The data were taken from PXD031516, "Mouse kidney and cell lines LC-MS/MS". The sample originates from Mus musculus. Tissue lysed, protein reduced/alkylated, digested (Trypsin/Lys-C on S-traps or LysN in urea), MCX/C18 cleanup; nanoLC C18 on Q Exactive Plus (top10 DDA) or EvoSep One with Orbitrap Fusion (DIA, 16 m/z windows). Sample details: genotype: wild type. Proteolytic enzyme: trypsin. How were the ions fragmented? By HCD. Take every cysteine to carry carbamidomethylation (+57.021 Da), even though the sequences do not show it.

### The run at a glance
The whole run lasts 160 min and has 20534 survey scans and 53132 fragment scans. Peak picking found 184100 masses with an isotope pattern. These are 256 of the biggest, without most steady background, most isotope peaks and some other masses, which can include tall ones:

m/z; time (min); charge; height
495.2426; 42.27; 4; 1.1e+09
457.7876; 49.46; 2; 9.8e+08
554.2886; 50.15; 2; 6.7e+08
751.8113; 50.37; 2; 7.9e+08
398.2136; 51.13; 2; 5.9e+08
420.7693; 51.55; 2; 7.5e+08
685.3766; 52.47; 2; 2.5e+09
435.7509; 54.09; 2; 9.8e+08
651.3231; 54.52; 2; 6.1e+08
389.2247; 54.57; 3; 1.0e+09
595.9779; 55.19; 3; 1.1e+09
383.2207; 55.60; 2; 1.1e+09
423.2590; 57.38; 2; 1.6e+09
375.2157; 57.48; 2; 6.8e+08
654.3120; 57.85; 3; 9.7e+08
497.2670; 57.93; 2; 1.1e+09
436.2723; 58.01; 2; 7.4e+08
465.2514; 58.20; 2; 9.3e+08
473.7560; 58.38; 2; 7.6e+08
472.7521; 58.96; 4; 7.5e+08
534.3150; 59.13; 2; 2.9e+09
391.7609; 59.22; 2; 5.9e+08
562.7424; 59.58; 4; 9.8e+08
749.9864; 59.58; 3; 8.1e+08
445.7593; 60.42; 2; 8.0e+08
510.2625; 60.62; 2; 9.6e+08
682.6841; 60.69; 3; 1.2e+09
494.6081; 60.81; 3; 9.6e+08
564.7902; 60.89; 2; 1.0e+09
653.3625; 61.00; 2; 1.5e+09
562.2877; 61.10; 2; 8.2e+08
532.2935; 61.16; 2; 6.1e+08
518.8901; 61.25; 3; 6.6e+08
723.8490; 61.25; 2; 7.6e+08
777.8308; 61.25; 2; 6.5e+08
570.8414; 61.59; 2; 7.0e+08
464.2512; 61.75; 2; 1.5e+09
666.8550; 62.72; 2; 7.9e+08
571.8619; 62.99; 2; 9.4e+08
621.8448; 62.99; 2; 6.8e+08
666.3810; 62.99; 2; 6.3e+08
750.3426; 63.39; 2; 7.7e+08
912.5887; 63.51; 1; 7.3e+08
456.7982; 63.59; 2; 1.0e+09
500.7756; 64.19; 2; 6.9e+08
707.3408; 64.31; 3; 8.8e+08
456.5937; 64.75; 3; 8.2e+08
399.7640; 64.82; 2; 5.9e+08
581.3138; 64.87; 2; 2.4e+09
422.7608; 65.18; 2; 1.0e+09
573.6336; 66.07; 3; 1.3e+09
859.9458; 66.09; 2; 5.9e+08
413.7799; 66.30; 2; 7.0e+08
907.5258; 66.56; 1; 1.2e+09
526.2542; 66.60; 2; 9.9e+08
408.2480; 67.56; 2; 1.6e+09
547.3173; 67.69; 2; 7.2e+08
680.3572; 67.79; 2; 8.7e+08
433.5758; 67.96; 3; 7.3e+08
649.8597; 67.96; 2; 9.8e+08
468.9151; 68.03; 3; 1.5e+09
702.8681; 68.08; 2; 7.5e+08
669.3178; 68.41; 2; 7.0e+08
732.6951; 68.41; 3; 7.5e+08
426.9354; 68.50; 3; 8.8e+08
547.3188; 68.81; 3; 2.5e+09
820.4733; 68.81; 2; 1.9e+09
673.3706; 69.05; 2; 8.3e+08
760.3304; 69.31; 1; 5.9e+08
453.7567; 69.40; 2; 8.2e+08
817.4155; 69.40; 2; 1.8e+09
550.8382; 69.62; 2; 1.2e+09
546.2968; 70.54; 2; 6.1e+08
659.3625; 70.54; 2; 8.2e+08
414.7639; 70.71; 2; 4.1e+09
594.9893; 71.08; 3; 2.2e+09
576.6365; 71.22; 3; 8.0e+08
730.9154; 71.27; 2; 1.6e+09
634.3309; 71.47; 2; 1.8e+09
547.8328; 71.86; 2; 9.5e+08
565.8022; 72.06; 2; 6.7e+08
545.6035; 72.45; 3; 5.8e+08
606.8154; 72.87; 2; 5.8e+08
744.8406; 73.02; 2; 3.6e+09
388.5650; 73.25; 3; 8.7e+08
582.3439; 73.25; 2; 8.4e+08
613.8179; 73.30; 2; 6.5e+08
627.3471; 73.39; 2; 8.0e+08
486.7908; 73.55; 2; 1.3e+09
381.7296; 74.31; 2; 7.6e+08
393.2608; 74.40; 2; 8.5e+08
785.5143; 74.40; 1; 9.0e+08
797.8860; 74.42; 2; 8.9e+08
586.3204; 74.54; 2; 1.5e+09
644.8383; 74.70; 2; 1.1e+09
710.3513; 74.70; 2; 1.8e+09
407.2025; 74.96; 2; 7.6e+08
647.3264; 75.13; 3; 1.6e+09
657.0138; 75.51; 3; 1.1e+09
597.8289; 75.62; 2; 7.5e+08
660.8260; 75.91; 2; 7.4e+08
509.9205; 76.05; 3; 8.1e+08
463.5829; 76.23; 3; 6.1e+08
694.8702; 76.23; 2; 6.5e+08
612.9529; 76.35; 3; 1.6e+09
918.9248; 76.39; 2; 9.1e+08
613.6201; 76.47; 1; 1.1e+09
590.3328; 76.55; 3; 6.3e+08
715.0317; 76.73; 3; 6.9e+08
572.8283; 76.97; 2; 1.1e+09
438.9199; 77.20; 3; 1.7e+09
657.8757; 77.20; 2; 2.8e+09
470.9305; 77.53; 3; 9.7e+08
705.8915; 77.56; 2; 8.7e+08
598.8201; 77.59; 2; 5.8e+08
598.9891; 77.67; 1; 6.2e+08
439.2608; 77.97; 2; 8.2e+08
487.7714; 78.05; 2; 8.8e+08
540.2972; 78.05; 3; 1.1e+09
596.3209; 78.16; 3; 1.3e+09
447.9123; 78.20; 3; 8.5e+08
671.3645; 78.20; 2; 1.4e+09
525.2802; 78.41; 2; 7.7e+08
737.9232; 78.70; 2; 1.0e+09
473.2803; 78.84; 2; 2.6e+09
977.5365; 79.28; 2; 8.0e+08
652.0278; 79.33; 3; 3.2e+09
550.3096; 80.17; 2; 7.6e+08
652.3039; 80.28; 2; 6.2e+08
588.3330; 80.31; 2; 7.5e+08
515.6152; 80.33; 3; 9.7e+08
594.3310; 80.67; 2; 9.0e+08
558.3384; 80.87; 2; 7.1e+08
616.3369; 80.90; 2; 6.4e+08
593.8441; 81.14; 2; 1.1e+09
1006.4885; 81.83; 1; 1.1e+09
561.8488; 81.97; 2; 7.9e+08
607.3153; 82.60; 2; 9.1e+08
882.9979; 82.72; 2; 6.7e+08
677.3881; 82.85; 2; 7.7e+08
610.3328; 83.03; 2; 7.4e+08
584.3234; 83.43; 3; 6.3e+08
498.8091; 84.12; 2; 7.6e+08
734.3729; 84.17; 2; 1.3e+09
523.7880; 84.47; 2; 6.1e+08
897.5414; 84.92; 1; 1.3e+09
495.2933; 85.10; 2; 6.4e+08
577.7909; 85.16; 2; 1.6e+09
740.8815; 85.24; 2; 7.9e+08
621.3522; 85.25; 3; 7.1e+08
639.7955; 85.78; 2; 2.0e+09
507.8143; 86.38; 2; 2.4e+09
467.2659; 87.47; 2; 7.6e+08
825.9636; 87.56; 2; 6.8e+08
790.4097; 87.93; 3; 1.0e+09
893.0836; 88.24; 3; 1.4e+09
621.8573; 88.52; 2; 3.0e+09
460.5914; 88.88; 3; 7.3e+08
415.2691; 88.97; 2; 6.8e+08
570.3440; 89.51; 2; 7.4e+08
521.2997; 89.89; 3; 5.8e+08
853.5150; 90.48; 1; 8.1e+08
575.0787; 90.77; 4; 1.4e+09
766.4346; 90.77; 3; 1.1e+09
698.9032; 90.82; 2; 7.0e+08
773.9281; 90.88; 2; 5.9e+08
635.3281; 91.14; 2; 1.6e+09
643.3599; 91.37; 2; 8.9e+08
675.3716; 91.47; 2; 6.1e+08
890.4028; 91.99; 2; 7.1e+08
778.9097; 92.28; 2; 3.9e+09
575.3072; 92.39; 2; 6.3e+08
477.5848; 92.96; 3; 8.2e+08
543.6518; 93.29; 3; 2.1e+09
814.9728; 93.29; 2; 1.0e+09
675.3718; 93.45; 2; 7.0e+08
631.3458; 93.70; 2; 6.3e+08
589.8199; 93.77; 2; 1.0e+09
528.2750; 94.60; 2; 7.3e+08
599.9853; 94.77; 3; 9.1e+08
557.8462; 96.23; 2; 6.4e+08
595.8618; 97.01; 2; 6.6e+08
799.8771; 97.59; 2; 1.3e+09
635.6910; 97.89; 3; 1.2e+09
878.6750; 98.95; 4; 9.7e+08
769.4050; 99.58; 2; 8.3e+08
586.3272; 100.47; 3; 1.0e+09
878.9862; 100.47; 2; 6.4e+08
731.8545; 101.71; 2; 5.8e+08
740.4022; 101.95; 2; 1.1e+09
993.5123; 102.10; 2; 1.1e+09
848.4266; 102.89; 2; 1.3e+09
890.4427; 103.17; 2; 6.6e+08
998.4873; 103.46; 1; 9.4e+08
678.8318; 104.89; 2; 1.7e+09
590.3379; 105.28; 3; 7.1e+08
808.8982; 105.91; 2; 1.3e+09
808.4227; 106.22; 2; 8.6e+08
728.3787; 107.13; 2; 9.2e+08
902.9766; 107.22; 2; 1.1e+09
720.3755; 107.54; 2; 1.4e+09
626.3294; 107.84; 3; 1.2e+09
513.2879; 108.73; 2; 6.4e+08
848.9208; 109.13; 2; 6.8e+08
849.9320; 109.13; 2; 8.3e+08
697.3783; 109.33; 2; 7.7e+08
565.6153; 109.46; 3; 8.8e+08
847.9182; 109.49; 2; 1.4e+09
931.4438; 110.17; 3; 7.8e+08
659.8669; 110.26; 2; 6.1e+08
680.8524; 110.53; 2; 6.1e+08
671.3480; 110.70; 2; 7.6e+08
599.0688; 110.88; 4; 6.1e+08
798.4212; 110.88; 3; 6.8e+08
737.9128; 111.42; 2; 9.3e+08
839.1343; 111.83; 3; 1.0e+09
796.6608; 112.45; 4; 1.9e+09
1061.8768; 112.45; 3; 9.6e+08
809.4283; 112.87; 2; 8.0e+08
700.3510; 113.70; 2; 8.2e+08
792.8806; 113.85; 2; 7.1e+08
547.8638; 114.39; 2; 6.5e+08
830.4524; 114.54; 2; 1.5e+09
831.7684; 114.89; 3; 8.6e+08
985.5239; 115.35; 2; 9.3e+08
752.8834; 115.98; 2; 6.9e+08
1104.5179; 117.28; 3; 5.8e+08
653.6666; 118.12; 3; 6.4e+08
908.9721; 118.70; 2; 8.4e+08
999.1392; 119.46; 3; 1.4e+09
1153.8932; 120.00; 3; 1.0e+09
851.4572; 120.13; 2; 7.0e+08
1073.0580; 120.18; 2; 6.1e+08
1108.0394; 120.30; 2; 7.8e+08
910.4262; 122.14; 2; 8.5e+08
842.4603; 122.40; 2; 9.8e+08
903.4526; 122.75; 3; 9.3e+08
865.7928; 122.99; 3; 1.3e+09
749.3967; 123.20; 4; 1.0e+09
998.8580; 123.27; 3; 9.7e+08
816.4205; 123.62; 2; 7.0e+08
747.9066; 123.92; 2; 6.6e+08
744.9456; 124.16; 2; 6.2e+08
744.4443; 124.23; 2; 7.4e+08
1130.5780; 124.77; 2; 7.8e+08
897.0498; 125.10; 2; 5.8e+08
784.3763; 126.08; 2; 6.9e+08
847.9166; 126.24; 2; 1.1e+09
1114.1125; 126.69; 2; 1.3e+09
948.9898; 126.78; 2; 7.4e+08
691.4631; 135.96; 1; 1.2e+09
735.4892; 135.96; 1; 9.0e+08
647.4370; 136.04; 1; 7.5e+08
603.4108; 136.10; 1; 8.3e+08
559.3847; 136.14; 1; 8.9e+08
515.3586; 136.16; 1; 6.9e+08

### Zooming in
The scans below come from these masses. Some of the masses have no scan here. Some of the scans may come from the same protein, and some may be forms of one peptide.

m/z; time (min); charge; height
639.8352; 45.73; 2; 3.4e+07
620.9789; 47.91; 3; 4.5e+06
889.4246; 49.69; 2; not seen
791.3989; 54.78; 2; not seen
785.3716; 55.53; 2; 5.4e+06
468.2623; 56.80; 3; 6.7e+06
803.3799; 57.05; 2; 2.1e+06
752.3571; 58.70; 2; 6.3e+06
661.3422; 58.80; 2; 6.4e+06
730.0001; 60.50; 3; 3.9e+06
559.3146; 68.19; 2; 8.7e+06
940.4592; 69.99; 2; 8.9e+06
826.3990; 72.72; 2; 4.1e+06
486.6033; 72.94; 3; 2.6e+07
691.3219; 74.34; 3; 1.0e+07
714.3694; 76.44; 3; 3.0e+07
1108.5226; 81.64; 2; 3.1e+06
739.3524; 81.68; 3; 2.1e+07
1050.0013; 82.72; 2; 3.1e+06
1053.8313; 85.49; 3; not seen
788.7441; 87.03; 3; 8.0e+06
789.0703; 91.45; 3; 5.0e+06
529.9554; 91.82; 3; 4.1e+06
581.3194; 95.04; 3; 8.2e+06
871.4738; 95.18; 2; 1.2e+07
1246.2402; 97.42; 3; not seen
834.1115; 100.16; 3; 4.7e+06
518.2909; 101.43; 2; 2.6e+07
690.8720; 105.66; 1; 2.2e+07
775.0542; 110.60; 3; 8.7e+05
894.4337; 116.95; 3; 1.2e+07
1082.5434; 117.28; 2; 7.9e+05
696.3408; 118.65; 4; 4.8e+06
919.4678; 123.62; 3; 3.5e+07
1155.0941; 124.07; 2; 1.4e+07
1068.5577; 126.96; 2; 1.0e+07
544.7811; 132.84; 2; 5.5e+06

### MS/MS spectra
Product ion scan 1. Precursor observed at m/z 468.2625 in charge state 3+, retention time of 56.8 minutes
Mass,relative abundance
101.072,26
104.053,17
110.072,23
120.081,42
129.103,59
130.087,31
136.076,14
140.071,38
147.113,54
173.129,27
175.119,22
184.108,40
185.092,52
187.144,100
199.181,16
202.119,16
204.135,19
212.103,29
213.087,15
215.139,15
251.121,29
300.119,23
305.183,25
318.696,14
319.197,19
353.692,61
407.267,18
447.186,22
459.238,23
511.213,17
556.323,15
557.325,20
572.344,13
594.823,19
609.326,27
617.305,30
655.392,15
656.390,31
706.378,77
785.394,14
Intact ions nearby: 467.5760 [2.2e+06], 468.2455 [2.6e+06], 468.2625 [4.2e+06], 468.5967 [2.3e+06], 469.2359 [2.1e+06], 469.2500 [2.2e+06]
Ranked matches:
  TITFRPDPAVTGK - fairly confident
Matched peaks:
ion	m/z
immonium F	120.081
y1-H2O	129.103
y1-NH3	130.087
y1	147.113
a2	187.144
y2	204.135
b2	215.139
y3	305.183
y6	572.344
y11(2+)	594.823

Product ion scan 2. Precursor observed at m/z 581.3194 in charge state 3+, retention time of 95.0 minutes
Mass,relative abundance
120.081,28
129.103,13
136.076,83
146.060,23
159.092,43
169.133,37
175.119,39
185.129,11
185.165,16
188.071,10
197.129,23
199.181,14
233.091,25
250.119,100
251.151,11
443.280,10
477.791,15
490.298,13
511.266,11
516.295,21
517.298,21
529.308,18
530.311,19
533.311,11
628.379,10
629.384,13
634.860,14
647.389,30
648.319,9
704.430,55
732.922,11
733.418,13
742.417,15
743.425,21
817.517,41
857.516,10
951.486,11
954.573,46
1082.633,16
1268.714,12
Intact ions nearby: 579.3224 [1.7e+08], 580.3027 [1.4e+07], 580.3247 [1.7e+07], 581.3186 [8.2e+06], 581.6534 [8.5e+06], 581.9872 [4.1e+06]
Ranked matches:
  NYPVWQHITLTTLR - confident
Matched peaks:
ion	m/z
immonium Y	136.076
immonium W	159.092
internal PV-CO	169.133
y1	175.119
internal PV	197.129
a2	250.119
internal HI	251.151
y8(2+)	477.791
y4	490.298
internal PVWQ	511.266
y9-NH3(2+)	533.311
y10(2+)	634.860
y6	704.430
y12(2+)	732.922
y12(2+) 13C	733.418
y7	817.517
y8	954.573
y9	1082.633
y10	1268.714

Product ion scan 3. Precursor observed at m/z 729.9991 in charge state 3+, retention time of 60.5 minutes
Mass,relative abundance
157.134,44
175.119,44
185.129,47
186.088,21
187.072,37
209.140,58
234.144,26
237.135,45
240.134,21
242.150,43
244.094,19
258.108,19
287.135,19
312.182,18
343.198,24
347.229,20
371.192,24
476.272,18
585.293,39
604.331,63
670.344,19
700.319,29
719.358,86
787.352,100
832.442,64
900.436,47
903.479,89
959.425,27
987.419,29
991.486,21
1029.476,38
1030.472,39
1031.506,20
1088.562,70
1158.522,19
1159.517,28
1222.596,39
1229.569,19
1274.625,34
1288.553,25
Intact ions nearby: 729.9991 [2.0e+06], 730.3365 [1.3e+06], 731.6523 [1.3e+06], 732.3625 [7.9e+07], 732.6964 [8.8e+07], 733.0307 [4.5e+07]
Ranked matches:
  KEVSPDSSEAEELSDCLHR - confident
Matched peaks:
ion	m/z
y1	175.119
b2-H2O	240.134
y2	312.182
y4	585.293
y5	700.319
y6	787.352
y7	900.436
b9	959.425
y8	1029.476
b10	1030.472
y9	1158.522
b11	1159.517
y10	1229.569
b12	1288.553

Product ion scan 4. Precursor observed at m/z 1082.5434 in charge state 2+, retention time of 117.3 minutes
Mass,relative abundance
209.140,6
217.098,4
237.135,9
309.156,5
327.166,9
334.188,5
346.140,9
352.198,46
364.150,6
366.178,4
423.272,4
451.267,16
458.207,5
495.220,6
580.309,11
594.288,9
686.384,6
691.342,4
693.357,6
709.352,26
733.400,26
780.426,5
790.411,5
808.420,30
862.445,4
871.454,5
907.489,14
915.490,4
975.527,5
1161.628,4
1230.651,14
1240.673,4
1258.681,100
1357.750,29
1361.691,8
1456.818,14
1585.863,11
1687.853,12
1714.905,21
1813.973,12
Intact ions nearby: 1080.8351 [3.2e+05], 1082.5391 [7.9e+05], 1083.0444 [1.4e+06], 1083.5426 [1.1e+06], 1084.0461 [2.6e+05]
Ranked matches:
  FSELPTQMFPAGATPAEITR - fairly confident
Matched peaks:
ion	m/z
b2-H2O	217.098
b3-H2O	346.140
b3	364.150
y6	686.384
y9	915.490
y12	1230.651
y13	1361.691
y16	1687.853

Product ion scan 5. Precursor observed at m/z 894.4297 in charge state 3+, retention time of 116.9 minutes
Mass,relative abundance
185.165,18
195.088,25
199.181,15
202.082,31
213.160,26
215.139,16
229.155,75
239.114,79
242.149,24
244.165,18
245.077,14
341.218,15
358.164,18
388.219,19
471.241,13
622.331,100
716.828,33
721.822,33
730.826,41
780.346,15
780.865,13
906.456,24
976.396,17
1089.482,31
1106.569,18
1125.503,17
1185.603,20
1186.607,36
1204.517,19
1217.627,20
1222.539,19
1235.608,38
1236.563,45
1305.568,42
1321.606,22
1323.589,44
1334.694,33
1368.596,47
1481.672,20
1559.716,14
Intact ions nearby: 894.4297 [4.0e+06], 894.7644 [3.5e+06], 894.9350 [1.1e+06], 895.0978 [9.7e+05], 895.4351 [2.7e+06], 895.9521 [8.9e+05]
Ranked matches:
  NSNSLLTLDELIDQDDCIPHSGPK - fairly confident
Matched peaks:
ion	m/z
b2	202.082
y2	244.165
internal LDE	358.164
y4	388.219
y6	622.331
y10	1125.503
y12	1368.596
y13	1481.672

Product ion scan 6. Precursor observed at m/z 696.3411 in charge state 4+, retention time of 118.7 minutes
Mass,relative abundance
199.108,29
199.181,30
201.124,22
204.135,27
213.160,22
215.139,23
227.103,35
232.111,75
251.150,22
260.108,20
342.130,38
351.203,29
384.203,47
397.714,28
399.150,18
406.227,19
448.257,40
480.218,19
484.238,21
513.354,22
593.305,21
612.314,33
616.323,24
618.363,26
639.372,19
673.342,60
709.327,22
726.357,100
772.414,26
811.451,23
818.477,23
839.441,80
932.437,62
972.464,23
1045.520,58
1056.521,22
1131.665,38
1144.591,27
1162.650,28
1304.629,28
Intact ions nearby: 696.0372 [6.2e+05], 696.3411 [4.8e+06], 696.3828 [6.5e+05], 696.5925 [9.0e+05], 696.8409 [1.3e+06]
Ranked matches:
  FVHLDNLPEDGLQCVLCVGHQFGK - confident
Matched peaks:
ion	m/z
internal PE-CO	199.108
y2	204.135
internal VL	213.160
internal PE	227.103
internal CV-CO	232.111
internal HL	251.150
internal CV	260.108
internal PED	342.130
y3	351.203
b3	384.203
internal PEDG	399.150
internal HLDN	480.218
b5	612.314
y5	616.323
y6	673.342
b6-NH3	709.327
b6	726.357
y7	772.414
a7	811.451
b7	839.441
y8	932.437
y17(2+)	972.464
y9	1045.520
y10	1144.591
y11	1304.629

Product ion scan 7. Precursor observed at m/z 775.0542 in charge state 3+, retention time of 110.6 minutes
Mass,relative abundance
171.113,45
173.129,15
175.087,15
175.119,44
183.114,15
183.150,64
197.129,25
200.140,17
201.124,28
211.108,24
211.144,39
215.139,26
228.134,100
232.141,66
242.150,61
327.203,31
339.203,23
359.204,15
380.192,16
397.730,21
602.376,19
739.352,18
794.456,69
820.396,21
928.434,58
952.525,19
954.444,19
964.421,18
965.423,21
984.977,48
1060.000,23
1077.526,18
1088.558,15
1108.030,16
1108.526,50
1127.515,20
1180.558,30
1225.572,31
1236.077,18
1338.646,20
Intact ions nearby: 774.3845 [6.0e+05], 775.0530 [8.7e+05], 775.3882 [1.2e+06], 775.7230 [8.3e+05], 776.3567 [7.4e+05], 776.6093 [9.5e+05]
Ranked matches: unassigned

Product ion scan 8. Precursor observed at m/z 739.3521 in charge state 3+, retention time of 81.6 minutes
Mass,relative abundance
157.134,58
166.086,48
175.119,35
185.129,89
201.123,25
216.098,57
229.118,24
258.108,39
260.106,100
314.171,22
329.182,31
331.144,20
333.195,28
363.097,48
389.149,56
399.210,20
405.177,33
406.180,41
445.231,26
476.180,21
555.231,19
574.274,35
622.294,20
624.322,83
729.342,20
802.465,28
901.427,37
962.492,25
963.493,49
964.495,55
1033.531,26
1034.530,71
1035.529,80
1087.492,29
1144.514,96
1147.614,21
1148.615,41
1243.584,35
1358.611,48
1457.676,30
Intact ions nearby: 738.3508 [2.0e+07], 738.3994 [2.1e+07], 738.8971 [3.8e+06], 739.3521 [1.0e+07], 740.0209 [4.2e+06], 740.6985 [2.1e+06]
Ranked matches:
  LASCDIVVDVGGEYNPQSHR - confident
Matched peaks:
ion	m/z
a2	157.134
y1	175.119
b2	185.129
internal VVD	314.171
internal SCD	363.097
internal CDI	389.149
y3	399.210
internal SCDI	476.180
y11(2+)	622.294
y5	624.322
y13(2+)	729.342
y7	901.427
y9	1087.492
y10	1144.514
y11	1243.584
y12	1358.611
y13	1457.676

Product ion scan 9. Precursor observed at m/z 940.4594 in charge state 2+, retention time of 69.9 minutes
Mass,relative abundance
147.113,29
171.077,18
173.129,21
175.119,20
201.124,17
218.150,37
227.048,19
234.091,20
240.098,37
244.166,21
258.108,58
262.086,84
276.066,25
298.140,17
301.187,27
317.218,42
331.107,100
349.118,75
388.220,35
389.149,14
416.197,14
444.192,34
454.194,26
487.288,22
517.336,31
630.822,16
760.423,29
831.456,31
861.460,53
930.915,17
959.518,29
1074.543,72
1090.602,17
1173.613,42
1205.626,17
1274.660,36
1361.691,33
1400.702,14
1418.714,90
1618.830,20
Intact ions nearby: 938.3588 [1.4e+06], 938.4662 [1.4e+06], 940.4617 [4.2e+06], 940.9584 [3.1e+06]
Ranked matches:
  TCSIGSTVDQANESIVAK - confident
Matched peaks:
ion	m/z
y1	147.113
y2-NH3	201.124
y2	218.150
a2	234.091
b2	262.086
y3	317.218
b3-H2O	331.107
b3	349.118
b4-H2O	444.192
y5	517.336
y7	760.423
y8	831.456
y9	959.518
y10	1074.543
y11	1173.613
y12	1274.660
y13	1361.691
y14-H2O	1400.702
y14	1418.714
y16	1618.830

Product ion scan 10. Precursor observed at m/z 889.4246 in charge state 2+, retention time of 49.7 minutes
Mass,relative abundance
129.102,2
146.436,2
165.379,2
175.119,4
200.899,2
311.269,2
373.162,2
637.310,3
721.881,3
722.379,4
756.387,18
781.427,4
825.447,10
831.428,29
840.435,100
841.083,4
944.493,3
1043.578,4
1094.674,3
Ranked matches: unassigned

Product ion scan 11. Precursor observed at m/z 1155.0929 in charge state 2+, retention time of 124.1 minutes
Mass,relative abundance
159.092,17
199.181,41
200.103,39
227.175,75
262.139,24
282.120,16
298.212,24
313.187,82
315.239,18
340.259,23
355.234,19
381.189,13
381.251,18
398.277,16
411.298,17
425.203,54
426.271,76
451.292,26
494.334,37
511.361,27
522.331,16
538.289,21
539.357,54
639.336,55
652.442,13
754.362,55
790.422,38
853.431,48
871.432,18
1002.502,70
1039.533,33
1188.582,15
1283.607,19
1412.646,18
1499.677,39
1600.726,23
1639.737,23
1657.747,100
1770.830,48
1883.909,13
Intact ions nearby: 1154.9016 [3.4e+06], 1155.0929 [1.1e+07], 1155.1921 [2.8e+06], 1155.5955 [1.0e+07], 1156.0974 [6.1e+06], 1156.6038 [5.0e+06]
Ranked matches:
  LLAQLLGTSEEDSVVDTIYDK - confident
Matched peaks:
ion	m/z
a2	199.181
internal AQ	200.103
b2	227.175
y2	262.139
b3	298.212
internal LAQ	313.187
internal QLL	355.234
a4	398.277
y3	425.203
b4	426.271
a5	511.361
b5-NH3	522.331
y4	538.289
b5	539.357
y5	639.336
b6	652.442
y6	754.362
y7	853.431
y9	1039.533
y11	1283.607
y12	1412.646
y13	1499.677
y14	1600.726
y15-H2O	1639.737
y15	1657.747
y16	1770.830
y17	1883.909

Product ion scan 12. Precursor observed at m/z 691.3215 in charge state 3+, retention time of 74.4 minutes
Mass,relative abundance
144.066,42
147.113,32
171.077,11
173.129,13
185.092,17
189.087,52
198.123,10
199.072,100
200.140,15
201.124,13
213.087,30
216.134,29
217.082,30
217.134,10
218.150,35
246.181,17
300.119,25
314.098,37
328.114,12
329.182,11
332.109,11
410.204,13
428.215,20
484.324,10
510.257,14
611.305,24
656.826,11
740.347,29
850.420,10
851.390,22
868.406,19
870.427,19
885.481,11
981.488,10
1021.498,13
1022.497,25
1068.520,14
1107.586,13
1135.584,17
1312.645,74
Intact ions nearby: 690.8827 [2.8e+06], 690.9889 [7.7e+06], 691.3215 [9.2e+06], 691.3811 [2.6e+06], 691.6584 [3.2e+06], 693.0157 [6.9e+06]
Ranked matches: unknown

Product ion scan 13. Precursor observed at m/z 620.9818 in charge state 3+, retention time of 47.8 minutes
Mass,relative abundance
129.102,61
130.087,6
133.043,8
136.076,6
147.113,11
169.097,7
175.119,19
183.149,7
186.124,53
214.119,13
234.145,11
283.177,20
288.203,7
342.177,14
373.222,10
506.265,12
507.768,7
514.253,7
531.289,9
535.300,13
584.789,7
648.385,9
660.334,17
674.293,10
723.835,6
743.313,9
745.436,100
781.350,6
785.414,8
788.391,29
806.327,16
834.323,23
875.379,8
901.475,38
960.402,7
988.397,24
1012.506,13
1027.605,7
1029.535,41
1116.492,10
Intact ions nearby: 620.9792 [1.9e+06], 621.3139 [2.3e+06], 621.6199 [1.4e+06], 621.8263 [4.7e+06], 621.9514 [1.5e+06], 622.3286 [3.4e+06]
Ranked matches:
  VREECCPGKPLNVFR - confident
Matched peaks:
ion	m/z
immonium C(cam)	133.043
y1	175.119
internal PGK	283.177
y6(2+)	373.222
y4	535.300
y5	648.385
b5	674.293
y6	745.436
a6	806.327
b6	834.323
a8	960.402
b8	988.397
y9	1027.605
b9	1116.492

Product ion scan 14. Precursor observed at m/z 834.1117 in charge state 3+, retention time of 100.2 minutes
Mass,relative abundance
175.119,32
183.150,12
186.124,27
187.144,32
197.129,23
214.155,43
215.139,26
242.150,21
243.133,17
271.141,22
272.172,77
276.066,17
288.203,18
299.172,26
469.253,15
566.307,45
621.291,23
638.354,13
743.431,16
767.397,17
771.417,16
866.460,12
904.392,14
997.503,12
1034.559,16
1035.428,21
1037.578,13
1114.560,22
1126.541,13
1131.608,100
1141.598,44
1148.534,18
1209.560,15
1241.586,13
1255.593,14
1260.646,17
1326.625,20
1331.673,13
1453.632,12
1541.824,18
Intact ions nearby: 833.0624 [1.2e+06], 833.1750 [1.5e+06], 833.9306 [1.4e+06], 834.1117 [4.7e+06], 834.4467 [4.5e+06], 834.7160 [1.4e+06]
Ranked matches:
  QILESLSTSPLAEPPHFVEHIR - fairly confident
Matched peaks:
ion	m/z
y1	175.119
a2	214.155
b2	242.150
y2	288.203
y7(2+)	469.253
y9(2+)	566.307
a7	743.431
b7	771.417
y8	1034.559
y9	1131.608
y10	1260.646
y11	1331.673
y13	1541.824

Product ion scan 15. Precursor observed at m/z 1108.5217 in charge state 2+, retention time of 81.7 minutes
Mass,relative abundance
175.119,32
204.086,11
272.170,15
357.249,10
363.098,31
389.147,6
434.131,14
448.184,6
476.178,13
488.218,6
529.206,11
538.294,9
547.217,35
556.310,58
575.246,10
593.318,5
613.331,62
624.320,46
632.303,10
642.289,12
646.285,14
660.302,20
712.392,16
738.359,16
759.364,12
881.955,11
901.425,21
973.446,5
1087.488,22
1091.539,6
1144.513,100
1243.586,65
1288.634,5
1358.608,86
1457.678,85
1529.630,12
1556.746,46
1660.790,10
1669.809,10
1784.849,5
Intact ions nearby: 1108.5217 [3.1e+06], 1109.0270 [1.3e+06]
The same neutral mass as scan 8, in a different charge state and at about the same time. Recurring here: that scan's y1, y5, y7, y9, y10, y11, y12 and y13.
Ranked matches:
  LASCDIVVDVGGEYNPQSHR - confident
Matched peaks:
ion	m/z
y1	175.119
internal SCD	363.098
internal CDI	389.147
internal ASCD	434.131
internal SCDI	476.178
internal CDIV	488.218
b5-H2O	529.206
b5	547.217
y5	624.320
a6	632.303
b6-H2O	642.289
b6	660.302
y6	738.359
b7	759.364
y7	901.425
y9	1087.488
y10	1144.513
y11	1243.586
y12	1358.608
y13	1457.678
y14	1556.746
y15	1669.809
y16	1784.849

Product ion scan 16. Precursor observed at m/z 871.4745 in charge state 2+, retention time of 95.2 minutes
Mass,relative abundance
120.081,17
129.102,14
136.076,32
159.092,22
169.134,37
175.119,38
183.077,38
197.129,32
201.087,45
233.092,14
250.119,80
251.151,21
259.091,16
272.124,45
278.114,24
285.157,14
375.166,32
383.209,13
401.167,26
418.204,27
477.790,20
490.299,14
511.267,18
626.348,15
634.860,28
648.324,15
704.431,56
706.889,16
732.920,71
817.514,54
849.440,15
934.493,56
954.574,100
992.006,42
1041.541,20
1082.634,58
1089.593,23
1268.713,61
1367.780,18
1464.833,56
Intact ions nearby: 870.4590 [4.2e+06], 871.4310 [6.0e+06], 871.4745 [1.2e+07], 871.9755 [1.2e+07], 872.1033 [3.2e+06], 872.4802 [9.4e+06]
Same neutral mass as scan 2, in a different charge state and at about the same time. The peaks in common include that scan's y6, y7, y8, y8(2+), y9, y10, y10(2+) and y12(2+).
Ranked matches:
  NYPVWQHITLTTLR - confident
Matched peaks:
ion	m/z
immonium Y	136.076
immonium W	159.092
internal PV-CO	169.134
y1	175.119
internal PV	197.129
a2	250.119
internal HI	251.151
b2	278.114
b3	375.166
internal PVW	383.209
y8(2+)	477.790
y4	490.299
internal PVWQ	511.267
y10-NH3(2+)	626.348
y10(2+)	634.860
internal PVWQH	648.324
y6	704.431
y12(2+)	732.920
y7	817.514
y8	954.574
y9	1082.634
y10	1268.713
y11	1367.780
y12	1464.833

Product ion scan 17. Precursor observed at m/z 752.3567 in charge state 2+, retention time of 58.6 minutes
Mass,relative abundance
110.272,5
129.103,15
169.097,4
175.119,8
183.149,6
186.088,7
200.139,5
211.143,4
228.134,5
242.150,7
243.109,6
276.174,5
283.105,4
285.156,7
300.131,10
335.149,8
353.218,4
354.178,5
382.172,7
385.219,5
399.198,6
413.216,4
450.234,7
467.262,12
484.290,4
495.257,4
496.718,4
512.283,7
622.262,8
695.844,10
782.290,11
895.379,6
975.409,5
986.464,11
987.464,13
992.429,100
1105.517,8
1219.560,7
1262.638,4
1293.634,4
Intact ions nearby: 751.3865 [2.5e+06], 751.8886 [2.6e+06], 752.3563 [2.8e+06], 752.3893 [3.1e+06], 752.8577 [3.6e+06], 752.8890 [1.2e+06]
Ranked matches:
  VGQNLPLCGTECR - confident
Matched peaks:
ion	m/z
a2	129.103
y1	175.119
internal LP-CO	183.149
internal GQ	186.088
internal NL-CO	200.139
internal LP	211.143
internal NL	228.134
internal QN	243.109
b3	285.156
internal GQN	300.131
y2	335.149
b4-NH3	382.172
b4	399.198
internal GQNL	413.216
a5	484.290
b5-NH3	495.257
y8(2+)	496.718
b5	512.283
y5	622.262
y6	782.290
y7	895.379
y8-NH3	975.409
y8	992.429
y9	1105.517
y10	1219.560

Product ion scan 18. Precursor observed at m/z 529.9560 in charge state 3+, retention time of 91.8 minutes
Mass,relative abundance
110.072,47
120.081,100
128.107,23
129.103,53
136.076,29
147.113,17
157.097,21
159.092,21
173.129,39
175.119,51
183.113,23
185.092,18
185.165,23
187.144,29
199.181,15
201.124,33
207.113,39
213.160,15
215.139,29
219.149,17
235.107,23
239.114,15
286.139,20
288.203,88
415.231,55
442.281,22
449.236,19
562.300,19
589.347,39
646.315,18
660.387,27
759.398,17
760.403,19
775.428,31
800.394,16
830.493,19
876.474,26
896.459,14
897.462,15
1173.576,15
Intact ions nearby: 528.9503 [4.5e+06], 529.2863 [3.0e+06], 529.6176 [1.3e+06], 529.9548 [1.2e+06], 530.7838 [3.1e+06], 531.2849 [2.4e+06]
Ranked matches:
  KFPSPENILFPGNK - fairly confident
Matched peaks:
ion	m/z
immonium F	120.081
y1-H2O	129.103
y1	147.113
y4	415.231
y5	562.300
b7	800.394
b8-NH3	896.459
b8-NH3 13C	897.462
Further peaks fit a co-eluting peptide: SPTWFGIPR, 2+, precursor 530.78. Ions: y1 175.119, b2 185.092, b3 286.139, y5 589.347, y6 775.428, y7 876.474

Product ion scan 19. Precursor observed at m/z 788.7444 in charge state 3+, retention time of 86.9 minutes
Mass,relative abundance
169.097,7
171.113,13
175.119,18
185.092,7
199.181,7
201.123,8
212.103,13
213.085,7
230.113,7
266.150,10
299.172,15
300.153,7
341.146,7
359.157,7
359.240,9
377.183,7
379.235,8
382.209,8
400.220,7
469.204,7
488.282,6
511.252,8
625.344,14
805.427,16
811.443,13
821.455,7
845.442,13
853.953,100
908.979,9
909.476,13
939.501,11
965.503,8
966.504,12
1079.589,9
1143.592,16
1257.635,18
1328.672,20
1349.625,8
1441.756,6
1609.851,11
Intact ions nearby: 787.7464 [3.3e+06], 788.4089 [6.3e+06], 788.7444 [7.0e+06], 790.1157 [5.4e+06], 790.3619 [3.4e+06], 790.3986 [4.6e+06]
Ranked matches:
  AVQTEQPPALANGFQSVHEALR picked at isotope +1 - confident
Matched peaks:
ion	m/z
internal PA	169.097
b2	171.113
y1	175.119
internal QT-H2O	212.103
internal QT	230.113
internal PPA	266.150
b3	299.172
internal QTE-H2O	341.146
internal QTE	359.157
y3	359.240
internal PPAL	379.235
b4-H2O	382.209
b4	400.220
y4	488.282
b5-H2O	511.252
y5	625.344
y15(2+)	805.427
y7	811.443
y16-NH3(2+)	845.442
y16(2+)	853.953
y17-H2O(2+)	908.979
y17-NH3(2+)	909.476
y8	939.501
y10	1143.592
y11	1257.635
y12	1328.672
y13	1441.756
y15	1609.851

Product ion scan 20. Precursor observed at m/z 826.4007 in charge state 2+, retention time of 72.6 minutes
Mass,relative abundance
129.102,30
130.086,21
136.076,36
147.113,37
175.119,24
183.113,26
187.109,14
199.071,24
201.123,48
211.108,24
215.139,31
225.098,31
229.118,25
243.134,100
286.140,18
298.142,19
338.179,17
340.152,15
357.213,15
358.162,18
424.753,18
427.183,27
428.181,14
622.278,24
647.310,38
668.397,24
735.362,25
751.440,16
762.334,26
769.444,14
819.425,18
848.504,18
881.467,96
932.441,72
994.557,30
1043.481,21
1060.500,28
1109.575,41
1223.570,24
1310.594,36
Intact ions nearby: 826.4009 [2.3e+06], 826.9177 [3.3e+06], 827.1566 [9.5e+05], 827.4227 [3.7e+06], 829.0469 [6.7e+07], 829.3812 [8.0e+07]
Ranked matches:
  LEVSYQGLDTENQR - confident
Matched peaks:
ion	m/z
immonium Y	136.076
y1	175.119
a2	215.139
b2	243.134
internal GLD	286.140
y5	647.310
y6	762.334
y8	932.441
y9-NH3	1043.481
y9	1060.500
y10	1223.570
y11	1310.594

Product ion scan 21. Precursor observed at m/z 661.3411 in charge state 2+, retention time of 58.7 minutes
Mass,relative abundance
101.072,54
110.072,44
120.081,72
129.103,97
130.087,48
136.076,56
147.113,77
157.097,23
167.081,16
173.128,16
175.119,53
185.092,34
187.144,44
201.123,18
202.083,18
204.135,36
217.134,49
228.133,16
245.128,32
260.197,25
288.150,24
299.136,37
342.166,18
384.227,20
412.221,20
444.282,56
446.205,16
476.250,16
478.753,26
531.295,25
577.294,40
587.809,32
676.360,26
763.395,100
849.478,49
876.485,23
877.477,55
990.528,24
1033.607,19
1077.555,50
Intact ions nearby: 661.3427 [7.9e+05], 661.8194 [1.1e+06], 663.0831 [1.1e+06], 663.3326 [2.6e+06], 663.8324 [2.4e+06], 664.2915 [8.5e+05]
Ranked matches:
  FPSNISVTNSAGK - confident
Matched peaks:
ion	m/z
immonium F	120.081
y1-H2O	129.103
y1-NH3	130.087
y1	147.113
internal PS-CO	157.097
internal PS-H2O	167.081
internal IS-CO	173.128
internal PS	185.092
internal IS	201.123
internal SN	202.083
y2	204.135
a2	217.134
internal NI	228.133
b2	245.128
internal PSN	299.136
internal PSNI	412.221
b4	446.205
y5	476.250
y6	577.294
y12(2+)	587.809
y7	676.360
y8	763.395
y9	876.485
y10	990.528
y11	1077.555

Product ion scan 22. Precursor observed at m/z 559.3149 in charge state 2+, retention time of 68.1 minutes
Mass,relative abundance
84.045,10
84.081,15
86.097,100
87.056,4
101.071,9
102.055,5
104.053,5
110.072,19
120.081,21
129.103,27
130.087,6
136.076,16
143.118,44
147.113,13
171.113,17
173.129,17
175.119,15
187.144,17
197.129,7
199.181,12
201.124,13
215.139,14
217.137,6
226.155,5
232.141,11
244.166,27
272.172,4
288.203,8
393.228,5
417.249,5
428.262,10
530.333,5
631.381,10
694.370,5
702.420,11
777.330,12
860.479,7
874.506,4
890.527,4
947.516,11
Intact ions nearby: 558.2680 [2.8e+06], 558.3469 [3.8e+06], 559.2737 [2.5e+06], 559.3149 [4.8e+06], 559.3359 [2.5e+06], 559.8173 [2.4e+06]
Ranked matches:
  GLSGTATLELR - confident
Matched peaks:
ion	m/z
immonium E-H2O	84.045
immonium L/I	86.097
immonium E	102.055
a2	143.118
b2	171.113
internal LS-CO	173.129
y1	175.119
internal TL-CO	187.144
internal TL-H2O	197.129
internal LS	201.124
internal TL	215.139
y2	288.203
y7-H2O(2+)	393.228
y3	417.249
y4	530.333
y5	631.381
y6	702.420
y8	860.479
y9	947.516

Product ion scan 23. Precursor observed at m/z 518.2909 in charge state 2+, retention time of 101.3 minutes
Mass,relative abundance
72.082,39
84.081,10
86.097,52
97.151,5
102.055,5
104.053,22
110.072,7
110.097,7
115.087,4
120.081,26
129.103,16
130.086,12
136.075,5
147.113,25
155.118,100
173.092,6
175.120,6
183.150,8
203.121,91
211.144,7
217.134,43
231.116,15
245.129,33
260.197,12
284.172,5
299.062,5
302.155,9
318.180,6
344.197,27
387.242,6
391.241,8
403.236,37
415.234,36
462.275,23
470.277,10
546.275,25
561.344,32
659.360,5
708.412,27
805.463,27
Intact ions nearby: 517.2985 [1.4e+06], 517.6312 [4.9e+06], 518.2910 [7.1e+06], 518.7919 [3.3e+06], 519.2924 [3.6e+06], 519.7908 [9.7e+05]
Ranked matches:
  VMPFVAMIK - confident
Matched peaks:
ion	m/z
immonium V	72.082
immonium K-NH3	84.081
immonium L/I	86.097
immonium M	104.053
immonium F	120.081
y1-H2O	129.103
y1-NH3	130.086
y1	147.113
a2	203.121
internal PF-CO	217.134
b2	231.116
internal PF	245.129
y2	260.197
internal VAM	302.155
internal FVA	318.180
internal PFV	344.197
y3	391.241
y7(2+)	403.236
internal PFVA	415.234
y4	462.275
internal PFVAM	546.275
y5	561.344
internal PFVAMI	659.360
y6	708.412
y7	805.463

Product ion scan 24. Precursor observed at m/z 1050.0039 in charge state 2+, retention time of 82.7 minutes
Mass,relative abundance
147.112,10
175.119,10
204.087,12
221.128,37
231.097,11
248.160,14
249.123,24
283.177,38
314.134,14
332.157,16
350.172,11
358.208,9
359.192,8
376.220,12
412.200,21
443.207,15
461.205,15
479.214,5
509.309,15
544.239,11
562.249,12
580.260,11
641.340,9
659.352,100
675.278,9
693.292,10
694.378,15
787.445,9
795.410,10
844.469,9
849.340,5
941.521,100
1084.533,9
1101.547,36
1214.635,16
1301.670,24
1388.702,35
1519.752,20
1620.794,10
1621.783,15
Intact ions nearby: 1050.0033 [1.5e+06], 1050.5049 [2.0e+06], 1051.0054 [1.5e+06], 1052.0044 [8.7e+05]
Ranked matches:
  TFTETMSSLCPGKPWQTK - confident
Matched peaks:
ion	m/z
y1	147.112
a2	221.128
internal TE	231.097
y2	248.160
b2	249.123
internal PGK	283.177
b3-H2O	332.157
b3	350.172
y3-H2O	358.208
y3-NH3	359.192
y3	376.220
internal PWQ	412.200
internal CPGK	443.207
b4-H2O	461.205
b4	479.214
b5-H2O	562.249
b5	580.260
y5-H2O	641.340
y5	659.352
b6-H2O	693.292
y6	787.445
y7	844.469
y8	941.521
y9-NH3	1084.533
y9	1101.547
y10	1214.635
y11	1301.670
y12	1388.702
y13	1519.752
y14	1620.794

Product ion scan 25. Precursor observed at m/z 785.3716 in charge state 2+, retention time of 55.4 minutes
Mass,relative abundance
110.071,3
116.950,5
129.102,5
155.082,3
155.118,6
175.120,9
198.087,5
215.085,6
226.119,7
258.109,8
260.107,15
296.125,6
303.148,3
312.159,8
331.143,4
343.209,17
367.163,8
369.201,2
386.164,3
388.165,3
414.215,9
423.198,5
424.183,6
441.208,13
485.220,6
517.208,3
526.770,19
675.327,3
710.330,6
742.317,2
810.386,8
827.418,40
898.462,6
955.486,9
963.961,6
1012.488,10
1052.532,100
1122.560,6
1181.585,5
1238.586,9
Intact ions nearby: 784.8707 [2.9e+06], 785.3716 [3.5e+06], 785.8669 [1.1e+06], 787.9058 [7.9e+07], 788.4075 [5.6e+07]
Ranked matches:
  AGMAGEPGAPCAGVPAR picked at isotope +1 - confident
Matched peaks:
ion	m/z
internal PG	155.082
y1	175.120
internal PGA	226.119
internal AGE	258.109
b3	260.107
a4	303.148
b4	331.143
y3	343.209
b5	388.165
y8(2+)	414.215
internal PCAGV	485.220
b6	517.208
y11(2+)	526.770
b9	742.317
y8-NH3	810.386
y8	827.418
y9	898.462
y10	955.486
y11	1052.532
y12	1181.585
y13	1238.586

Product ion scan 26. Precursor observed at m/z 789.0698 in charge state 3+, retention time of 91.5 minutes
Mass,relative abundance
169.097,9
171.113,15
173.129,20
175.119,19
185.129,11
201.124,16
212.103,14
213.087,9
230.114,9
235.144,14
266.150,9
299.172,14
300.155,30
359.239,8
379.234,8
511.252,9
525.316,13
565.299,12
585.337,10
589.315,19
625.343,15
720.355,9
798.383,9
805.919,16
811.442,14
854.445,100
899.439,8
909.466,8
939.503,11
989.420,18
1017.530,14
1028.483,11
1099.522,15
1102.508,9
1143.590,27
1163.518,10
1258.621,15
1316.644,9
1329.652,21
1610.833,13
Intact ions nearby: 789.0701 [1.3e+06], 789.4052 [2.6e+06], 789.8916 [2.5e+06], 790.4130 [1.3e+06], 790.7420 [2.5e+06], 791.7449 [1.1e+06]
Ranked matches:
  AVQTEQPPALAN[+0.9840]GFQSVHEALR picked at isotope +1 - fairly confident
Matched peaks:
ion	m/z
internal PA	169.097
b2	171.113
y1	175.119
internal AL	185.129
internal QT-H2O	212.103
internal QT	230.114
internal PPA	266.150
b3	299.172
internal LAN[+0.9840]	300.155
y3	359.239
internal PPAL	379.234
b5-H2O	511.252
internal PPALAN[+0.9840]	565.299
y5	625.343
y15(2+)	805.919
y7	811.442
y16(2+)	854.445
y17-H2O(2+)	909.466
y8	939.503
b10-H2O	1017.530
y10	1143.590
y11	1258.621
y12	1329.652
y15	1610.833

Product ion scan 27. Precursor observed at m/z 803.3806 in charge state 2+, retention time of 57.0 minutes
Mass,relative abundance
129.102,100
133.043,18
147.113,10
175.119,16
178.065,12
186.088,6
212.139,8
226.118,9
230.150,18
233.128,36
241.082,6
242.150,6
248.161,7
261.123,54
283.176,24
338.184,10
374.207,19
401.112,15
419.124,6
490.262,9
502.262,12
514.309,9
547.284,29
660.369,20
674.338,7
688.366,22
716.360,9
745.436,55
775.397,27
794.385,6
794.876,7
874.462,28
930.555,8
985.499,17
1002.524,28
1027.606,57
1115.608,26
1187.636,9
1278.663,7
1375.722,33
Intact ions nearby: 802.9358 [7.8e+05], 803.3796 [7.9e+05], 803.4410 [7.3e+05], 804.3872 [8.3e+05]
Compared with scan 13, the neutral mass is about 255.18 Da lighter. Shared peaks include scan 13's y1, y6 and y9. Shifted by that mass: that scan's b5 to 419.124 (b3 here).
Ranked matches:
  EECCPGKPLNVFR - confident
Matched peaks:
ion	m/z
immonium C(cam)	133.043
y1	175.119
b2-H2O	241.082
internal PGK	283.176
b3-H2O	401.112
b3	419.124
y9(2+)	514.309
y11(2+)	674.338
y6	745.436
y8	930.555
y9	1027.606
y10	1187.636
Further peaks fit a co-eluting peptide: TKPYIQVDIGGGQTK, 2+, precursor 802.94. Ions: y1 147.113, b2 230.150, y2 248.161, y5 490.262, y6 547.284, y7 660.369, y8 775.397, y9 874.462, y10 1002.524, b10 1115.608, y12 1278.663, y13 1375.722

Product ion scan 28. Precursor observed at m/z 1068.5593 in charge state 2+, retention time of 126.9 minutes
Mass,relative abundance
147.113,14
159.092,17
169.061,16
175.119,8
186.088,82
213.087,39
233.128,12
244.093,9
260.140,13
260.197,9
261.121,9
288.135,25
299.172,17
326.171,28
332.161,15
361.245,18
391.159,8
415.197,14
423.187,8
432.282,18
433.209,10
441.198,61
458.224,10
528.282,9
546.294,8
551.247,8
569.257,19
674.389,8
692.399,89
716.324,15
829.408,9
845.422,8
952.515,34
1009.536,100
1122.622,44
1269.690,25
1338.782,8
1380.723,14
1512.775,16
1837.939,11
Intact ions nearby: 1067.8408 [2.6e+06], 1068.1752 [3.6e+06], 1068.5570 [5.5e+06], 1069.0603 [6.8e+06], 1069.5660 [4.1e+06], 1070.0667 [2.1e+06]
Ranked matches:
  ANLPDLDQFLGPYPYATLK - confident
Matched peaks:
ion	m/z
y1	147.113
b2-NH3	169.061
b2	186.088
internal PD	213.087
internal PY-CO	233.128
internal DQ	244.093
y2	260.197
internal PY	261.121
b3	299.172
internal LPD	326.171
internal PYA	332.161
y3	361.245
internal DQF	391.159
internal GPYP	415.197
y4	432.282
internal PYAT	433.209
internal PDLD	441.198
internal PYATL	546.294
internal PDLDQ	569.257
y6-H2O	674.389
y6	692.399
internal PDLDQF	716.324
y8	952.515
y9	1009.536
y10	1122.622
y11	1269.690
y12-NH3	1380.723
y13	1512.775
y16	1837.939

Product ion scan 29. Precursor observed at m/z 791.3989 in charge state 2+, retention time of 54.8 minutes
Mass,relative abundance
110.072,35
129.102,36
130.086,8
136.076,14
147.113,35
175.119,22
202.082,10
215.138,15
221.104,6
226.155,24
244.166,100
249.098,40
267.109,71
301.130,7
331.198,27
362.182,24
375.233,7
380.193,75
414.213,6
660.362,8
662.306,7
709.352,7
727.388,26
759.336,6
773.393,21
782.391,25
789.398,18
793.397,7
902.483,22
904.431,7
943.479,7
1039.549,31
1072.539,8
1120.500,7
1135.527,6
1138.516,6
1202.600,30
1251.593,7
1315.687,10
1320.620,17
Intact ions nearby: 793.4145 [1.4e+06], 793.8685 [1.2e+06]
Ranked matches:
  EHLYHLESELSPK - confident
Matched peaks:
ion	m/z
immonium H	110.072
y1-H2O	129.102
y1-NH3	130.086
immonium Y	136.076
y1	147.113
y2-H2O	226.155
y2	244.166
b2-H2O	249.098
b2	267.109
internal YH	301.130
y3	331.198
b3-H2O	362.182
b3	380.193
internal HLY	414.213
y6	660.362
b5-H2O	662.306
p-H2O(2+)	782.391
y7	789.398
b6	793.397
y8	902.483
b7-H2O	904.431
y9	1039.549
b9-H2O	1120.500
b9	1138.516
y10	1202.600
b10	1251.593
y11	1315.687
b11-H2O	1320.620

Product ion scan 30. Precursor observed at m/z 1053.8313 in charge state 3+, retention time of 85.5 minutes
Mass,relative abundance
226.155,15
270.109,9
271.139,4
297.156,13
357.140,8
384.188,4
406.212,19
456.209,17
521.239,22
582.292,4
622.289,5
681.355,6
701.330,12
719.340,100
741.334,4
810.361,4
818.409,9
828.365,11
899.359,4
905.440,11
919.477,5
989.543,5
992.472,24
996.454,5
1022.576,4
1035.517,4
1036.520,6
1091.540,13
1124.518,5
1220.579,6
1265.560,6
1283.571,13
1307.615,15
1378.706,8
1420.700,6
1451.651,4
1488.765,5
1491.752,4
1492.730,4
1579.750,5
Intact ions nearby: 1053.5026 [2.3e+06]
Ranked matches:
  VSGPDPKPGSNCSPAQSALSEVSSVPTN[+0.9840]GMAK picked at isotope +2 - fairly confident
Matched peaks:
ion	m/z
internal PK	226.155
internal GPD	270.109
internal PAQ	297.156
internal SGPD	357.140
internal SPAQ	384.188
y4	406.212
b5	456.209
y5	521.239
y6	622.289
b7	681.355
y7-H2O	701.330
y7	719.340
y8	818.409
y9	905.440
y10	992.472
y11	1091.540
y12	1220.579
b13-H2O	1265.560
b13	1283.571
y13	1307.615
y14	1420.700
b15	1451.651

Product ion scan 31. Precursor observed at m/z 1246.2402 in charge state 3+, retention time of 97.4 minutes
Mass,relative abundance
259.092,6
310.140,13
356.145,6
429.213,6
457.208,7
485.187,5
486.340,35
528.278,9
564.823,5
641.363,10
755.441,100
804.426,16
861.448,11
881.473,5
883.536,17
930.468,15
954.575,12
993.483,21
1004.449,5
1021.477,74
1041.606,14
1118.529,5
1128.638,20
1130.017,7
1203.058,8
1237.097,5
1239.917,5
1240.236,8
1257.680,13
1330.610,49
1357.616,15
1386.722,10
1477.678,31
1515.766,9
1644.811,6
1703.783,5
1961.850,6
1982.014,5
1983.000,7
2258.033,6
Ranked matches:
  REIELYGCPPDFPEEEEEEEESSAKPGDIVVR picked at isotope +2 - confident
Matched peaks:
ion	m/z
internal EE	259.092
internal PPD	310.140
internal PEE	356.145
internal PPDF	457.208
internal PEEE	485.187
y4	486.340
b4	528.278
y11(2+)	564.823
b5	641.363
y7	755.441
b6	804.426
b7	861.448
y8	883.536
y9	954.575
a8	993.483
b8-NH3	1004.449
b8	1021.477
y10	1041.606
b9	1118.529
y11	1128.638
y21(2+)	1203.058
y12	1257.680
b11	1330.610
y24(2+)	1357.616
y13	1386.722
b12	1477.678
y14	1515.766
y15	1644.811
b14	1703.783
b16	1961.850
y20	2258.033

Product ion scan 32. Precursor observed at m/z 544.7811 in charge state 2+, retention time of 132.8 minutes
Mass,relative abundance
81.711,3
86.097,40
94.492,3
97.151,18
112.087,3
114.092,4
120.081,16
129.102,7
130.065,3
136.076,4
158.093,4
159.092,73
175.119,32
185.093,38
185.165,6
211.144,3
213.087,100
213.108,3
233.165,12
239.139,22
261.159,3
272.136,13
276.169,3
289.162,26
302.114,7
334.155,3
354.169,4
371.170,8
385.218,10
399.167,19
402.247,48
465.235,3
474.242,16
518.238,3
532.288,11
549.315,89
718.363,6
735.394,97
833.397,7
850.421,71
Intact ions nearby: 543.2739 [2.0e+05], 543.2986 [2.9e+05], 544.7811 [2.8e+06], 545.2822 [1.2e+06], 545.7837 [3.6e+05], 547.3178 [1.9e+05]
Ranked matches:
  [+27.9949]-IPDWFLNR - fairly confident
Matched peaks:
ion	m/z
immonium L/I	86.097
immonium R-NH3	112.087
a1	114.092
immonium F	120.081
y1-NH3	158.093
immonium W	159.092
y1	175.119
internal PD-CO	185.093
a2	211.144
internal PD	213.087
internal FL-CO	233.165
b2	239.139
internal FL	261.159
y2-NH3	272.136
y2	289.162
internal DW	302.114
internal WF	334.155
b3	354.169
y3-NH3	385.218
internal PDW	399.167
y3	402.247
y7-H2O(2+)	465.235
y7(2+)	474.242
y4-NH3	532.288
y4	549.315
y5-NH3	718.363
y5	735.394
y6-NH3	833.397
y6	850.421

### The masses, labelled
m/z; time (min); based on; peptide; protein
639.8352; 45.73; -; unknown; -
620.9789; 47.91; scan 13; VREECCPGKPLNVFR; Lars1
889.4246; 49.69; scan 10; unknown; -
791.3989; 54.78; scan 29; EHLYHLESELSPK; Myg1
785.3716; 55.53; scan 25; AGMAGEPGAPCAGVPAR picked at isotope +1; Proser2
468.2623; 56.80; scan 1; TITFRPDPAVTGK; Proser2
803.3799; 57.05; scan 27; EECCPGKPLNVFR; Lars1
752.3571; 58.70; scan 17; VGQNLPLCGTECR; Aar2
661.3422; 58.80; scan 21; FPSNISVTNSAGK; Proser2
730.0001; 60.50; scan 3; KEVSPDSSEAEELSDCLHR; Clcc1
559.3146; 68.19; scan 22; GLSGTATLELR; Rnpep
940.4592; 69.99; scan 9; TCSIGSTVDQANESIVAK; Racgap1
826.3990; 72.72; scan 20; LEVSYQGLDTENQR; Ccdc88a
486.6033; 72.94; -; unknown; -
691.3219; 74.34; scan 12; unknown; -
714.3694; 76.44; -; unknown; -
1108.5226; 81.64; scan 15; LASCDIVVDVGGEYNPQSHR; Myg1
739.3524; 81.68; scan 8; LASCDIVVDVGGEYNPQSHR; Myg1
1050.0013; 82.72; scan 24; TFTETMSSLCPGKPWQTK; Myg1
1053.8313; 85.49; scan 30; VSGPDPKPGSNCSPAQSALSEVSSVPTN[+0.9840]GMAK picked at isotope +2; Uba1
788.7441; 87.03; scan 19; AVQTEQPPALANGFQSVHEALR picked at isotope +1; Proser2
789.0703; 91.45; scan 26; AVQTEQPPALAN[+0.9840]GFQSVHEALR picked at isotope +1; Proser2
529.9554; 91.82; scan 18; KFPSPENILFPGNK; Ntan1
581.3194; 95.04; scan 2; NYPVWQHITLTTLR; Lars1
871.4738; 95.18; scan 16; NYPVWQHITLTTLR; Lars1
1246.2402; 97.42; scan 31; REIELYGCPPDFPEEEEEEEESSAKPGDIVVR picked at isotope +2; Lars1
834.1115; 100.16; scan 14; QILESLSTSPLAEPPHFVEHIR; Ntan1
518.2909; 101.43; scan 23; VMPFVAMIK; Lars1
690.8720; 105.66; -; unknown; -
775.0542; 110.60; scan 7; unknown; -
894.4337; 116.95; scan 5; NSNSLLTLDELIDQDDCIPHSGPK; Znf638
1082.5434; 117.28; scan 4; FSELPTQMFPAGATPAEITR; Aar2
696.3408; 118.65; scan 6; FVHLDNLPEDGLQCVLCVGHQFGK; Znf638
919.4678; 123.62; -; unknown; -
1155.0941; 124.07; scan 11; LLAQLLGTSEEDSVVDTIYDK; Myg1
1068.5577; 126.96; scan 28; ANLPDLDQFLGPYPYATLK; Aar2
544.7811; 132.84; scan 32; [+27.9949]-IPDWFLNR; Rps18

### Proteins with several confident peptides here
- Scans 1, 19, 21, 25 and 26: 4 peptides of Proline and serine-rich protein 2 (Proser2, Q8C5R2). These scans cover residues 264-276, 337-353, 359-380 and 392-404 of its 471 residues.
- Scans 2, 13, 16, 23, 27 and 31: 5 peptides of Leucine--tRNA ligase, cytoplasmic (Lars1, Q8BMJ2). These scans cover residues 108-139, 945-958, 991-999 and 1050-1064 of its 1178 residues.
- Scans 4, 17 and 28: 3 peptides of Protein AAR2 homolog (Aar2, Q9D2V5). These scans cover residues 113-131, 174-186 and 208-227 of its 384 residues.
- Scans 5 and 6: 2 peptides of Zinc finger protein 638 (Znf638, Q61464). These scans cover residues 1007-1030 and 1632-1655 of its 1960 residues.
- Scans 8, 11, 15, 24 and 29: 4 peptides of MYG1 exonuclease (Myg1, Q9JK81). These scans cover residues 84-103, 110-127, 142-162 and 273-285 of its 380 residues.
- Scans 14 and 18: 2 peptides of Protein N-terminal asparagine amidohydrolase (Ntan1, Q64311). These scans cover residues 248-269 and 277-290 of its 310 residues.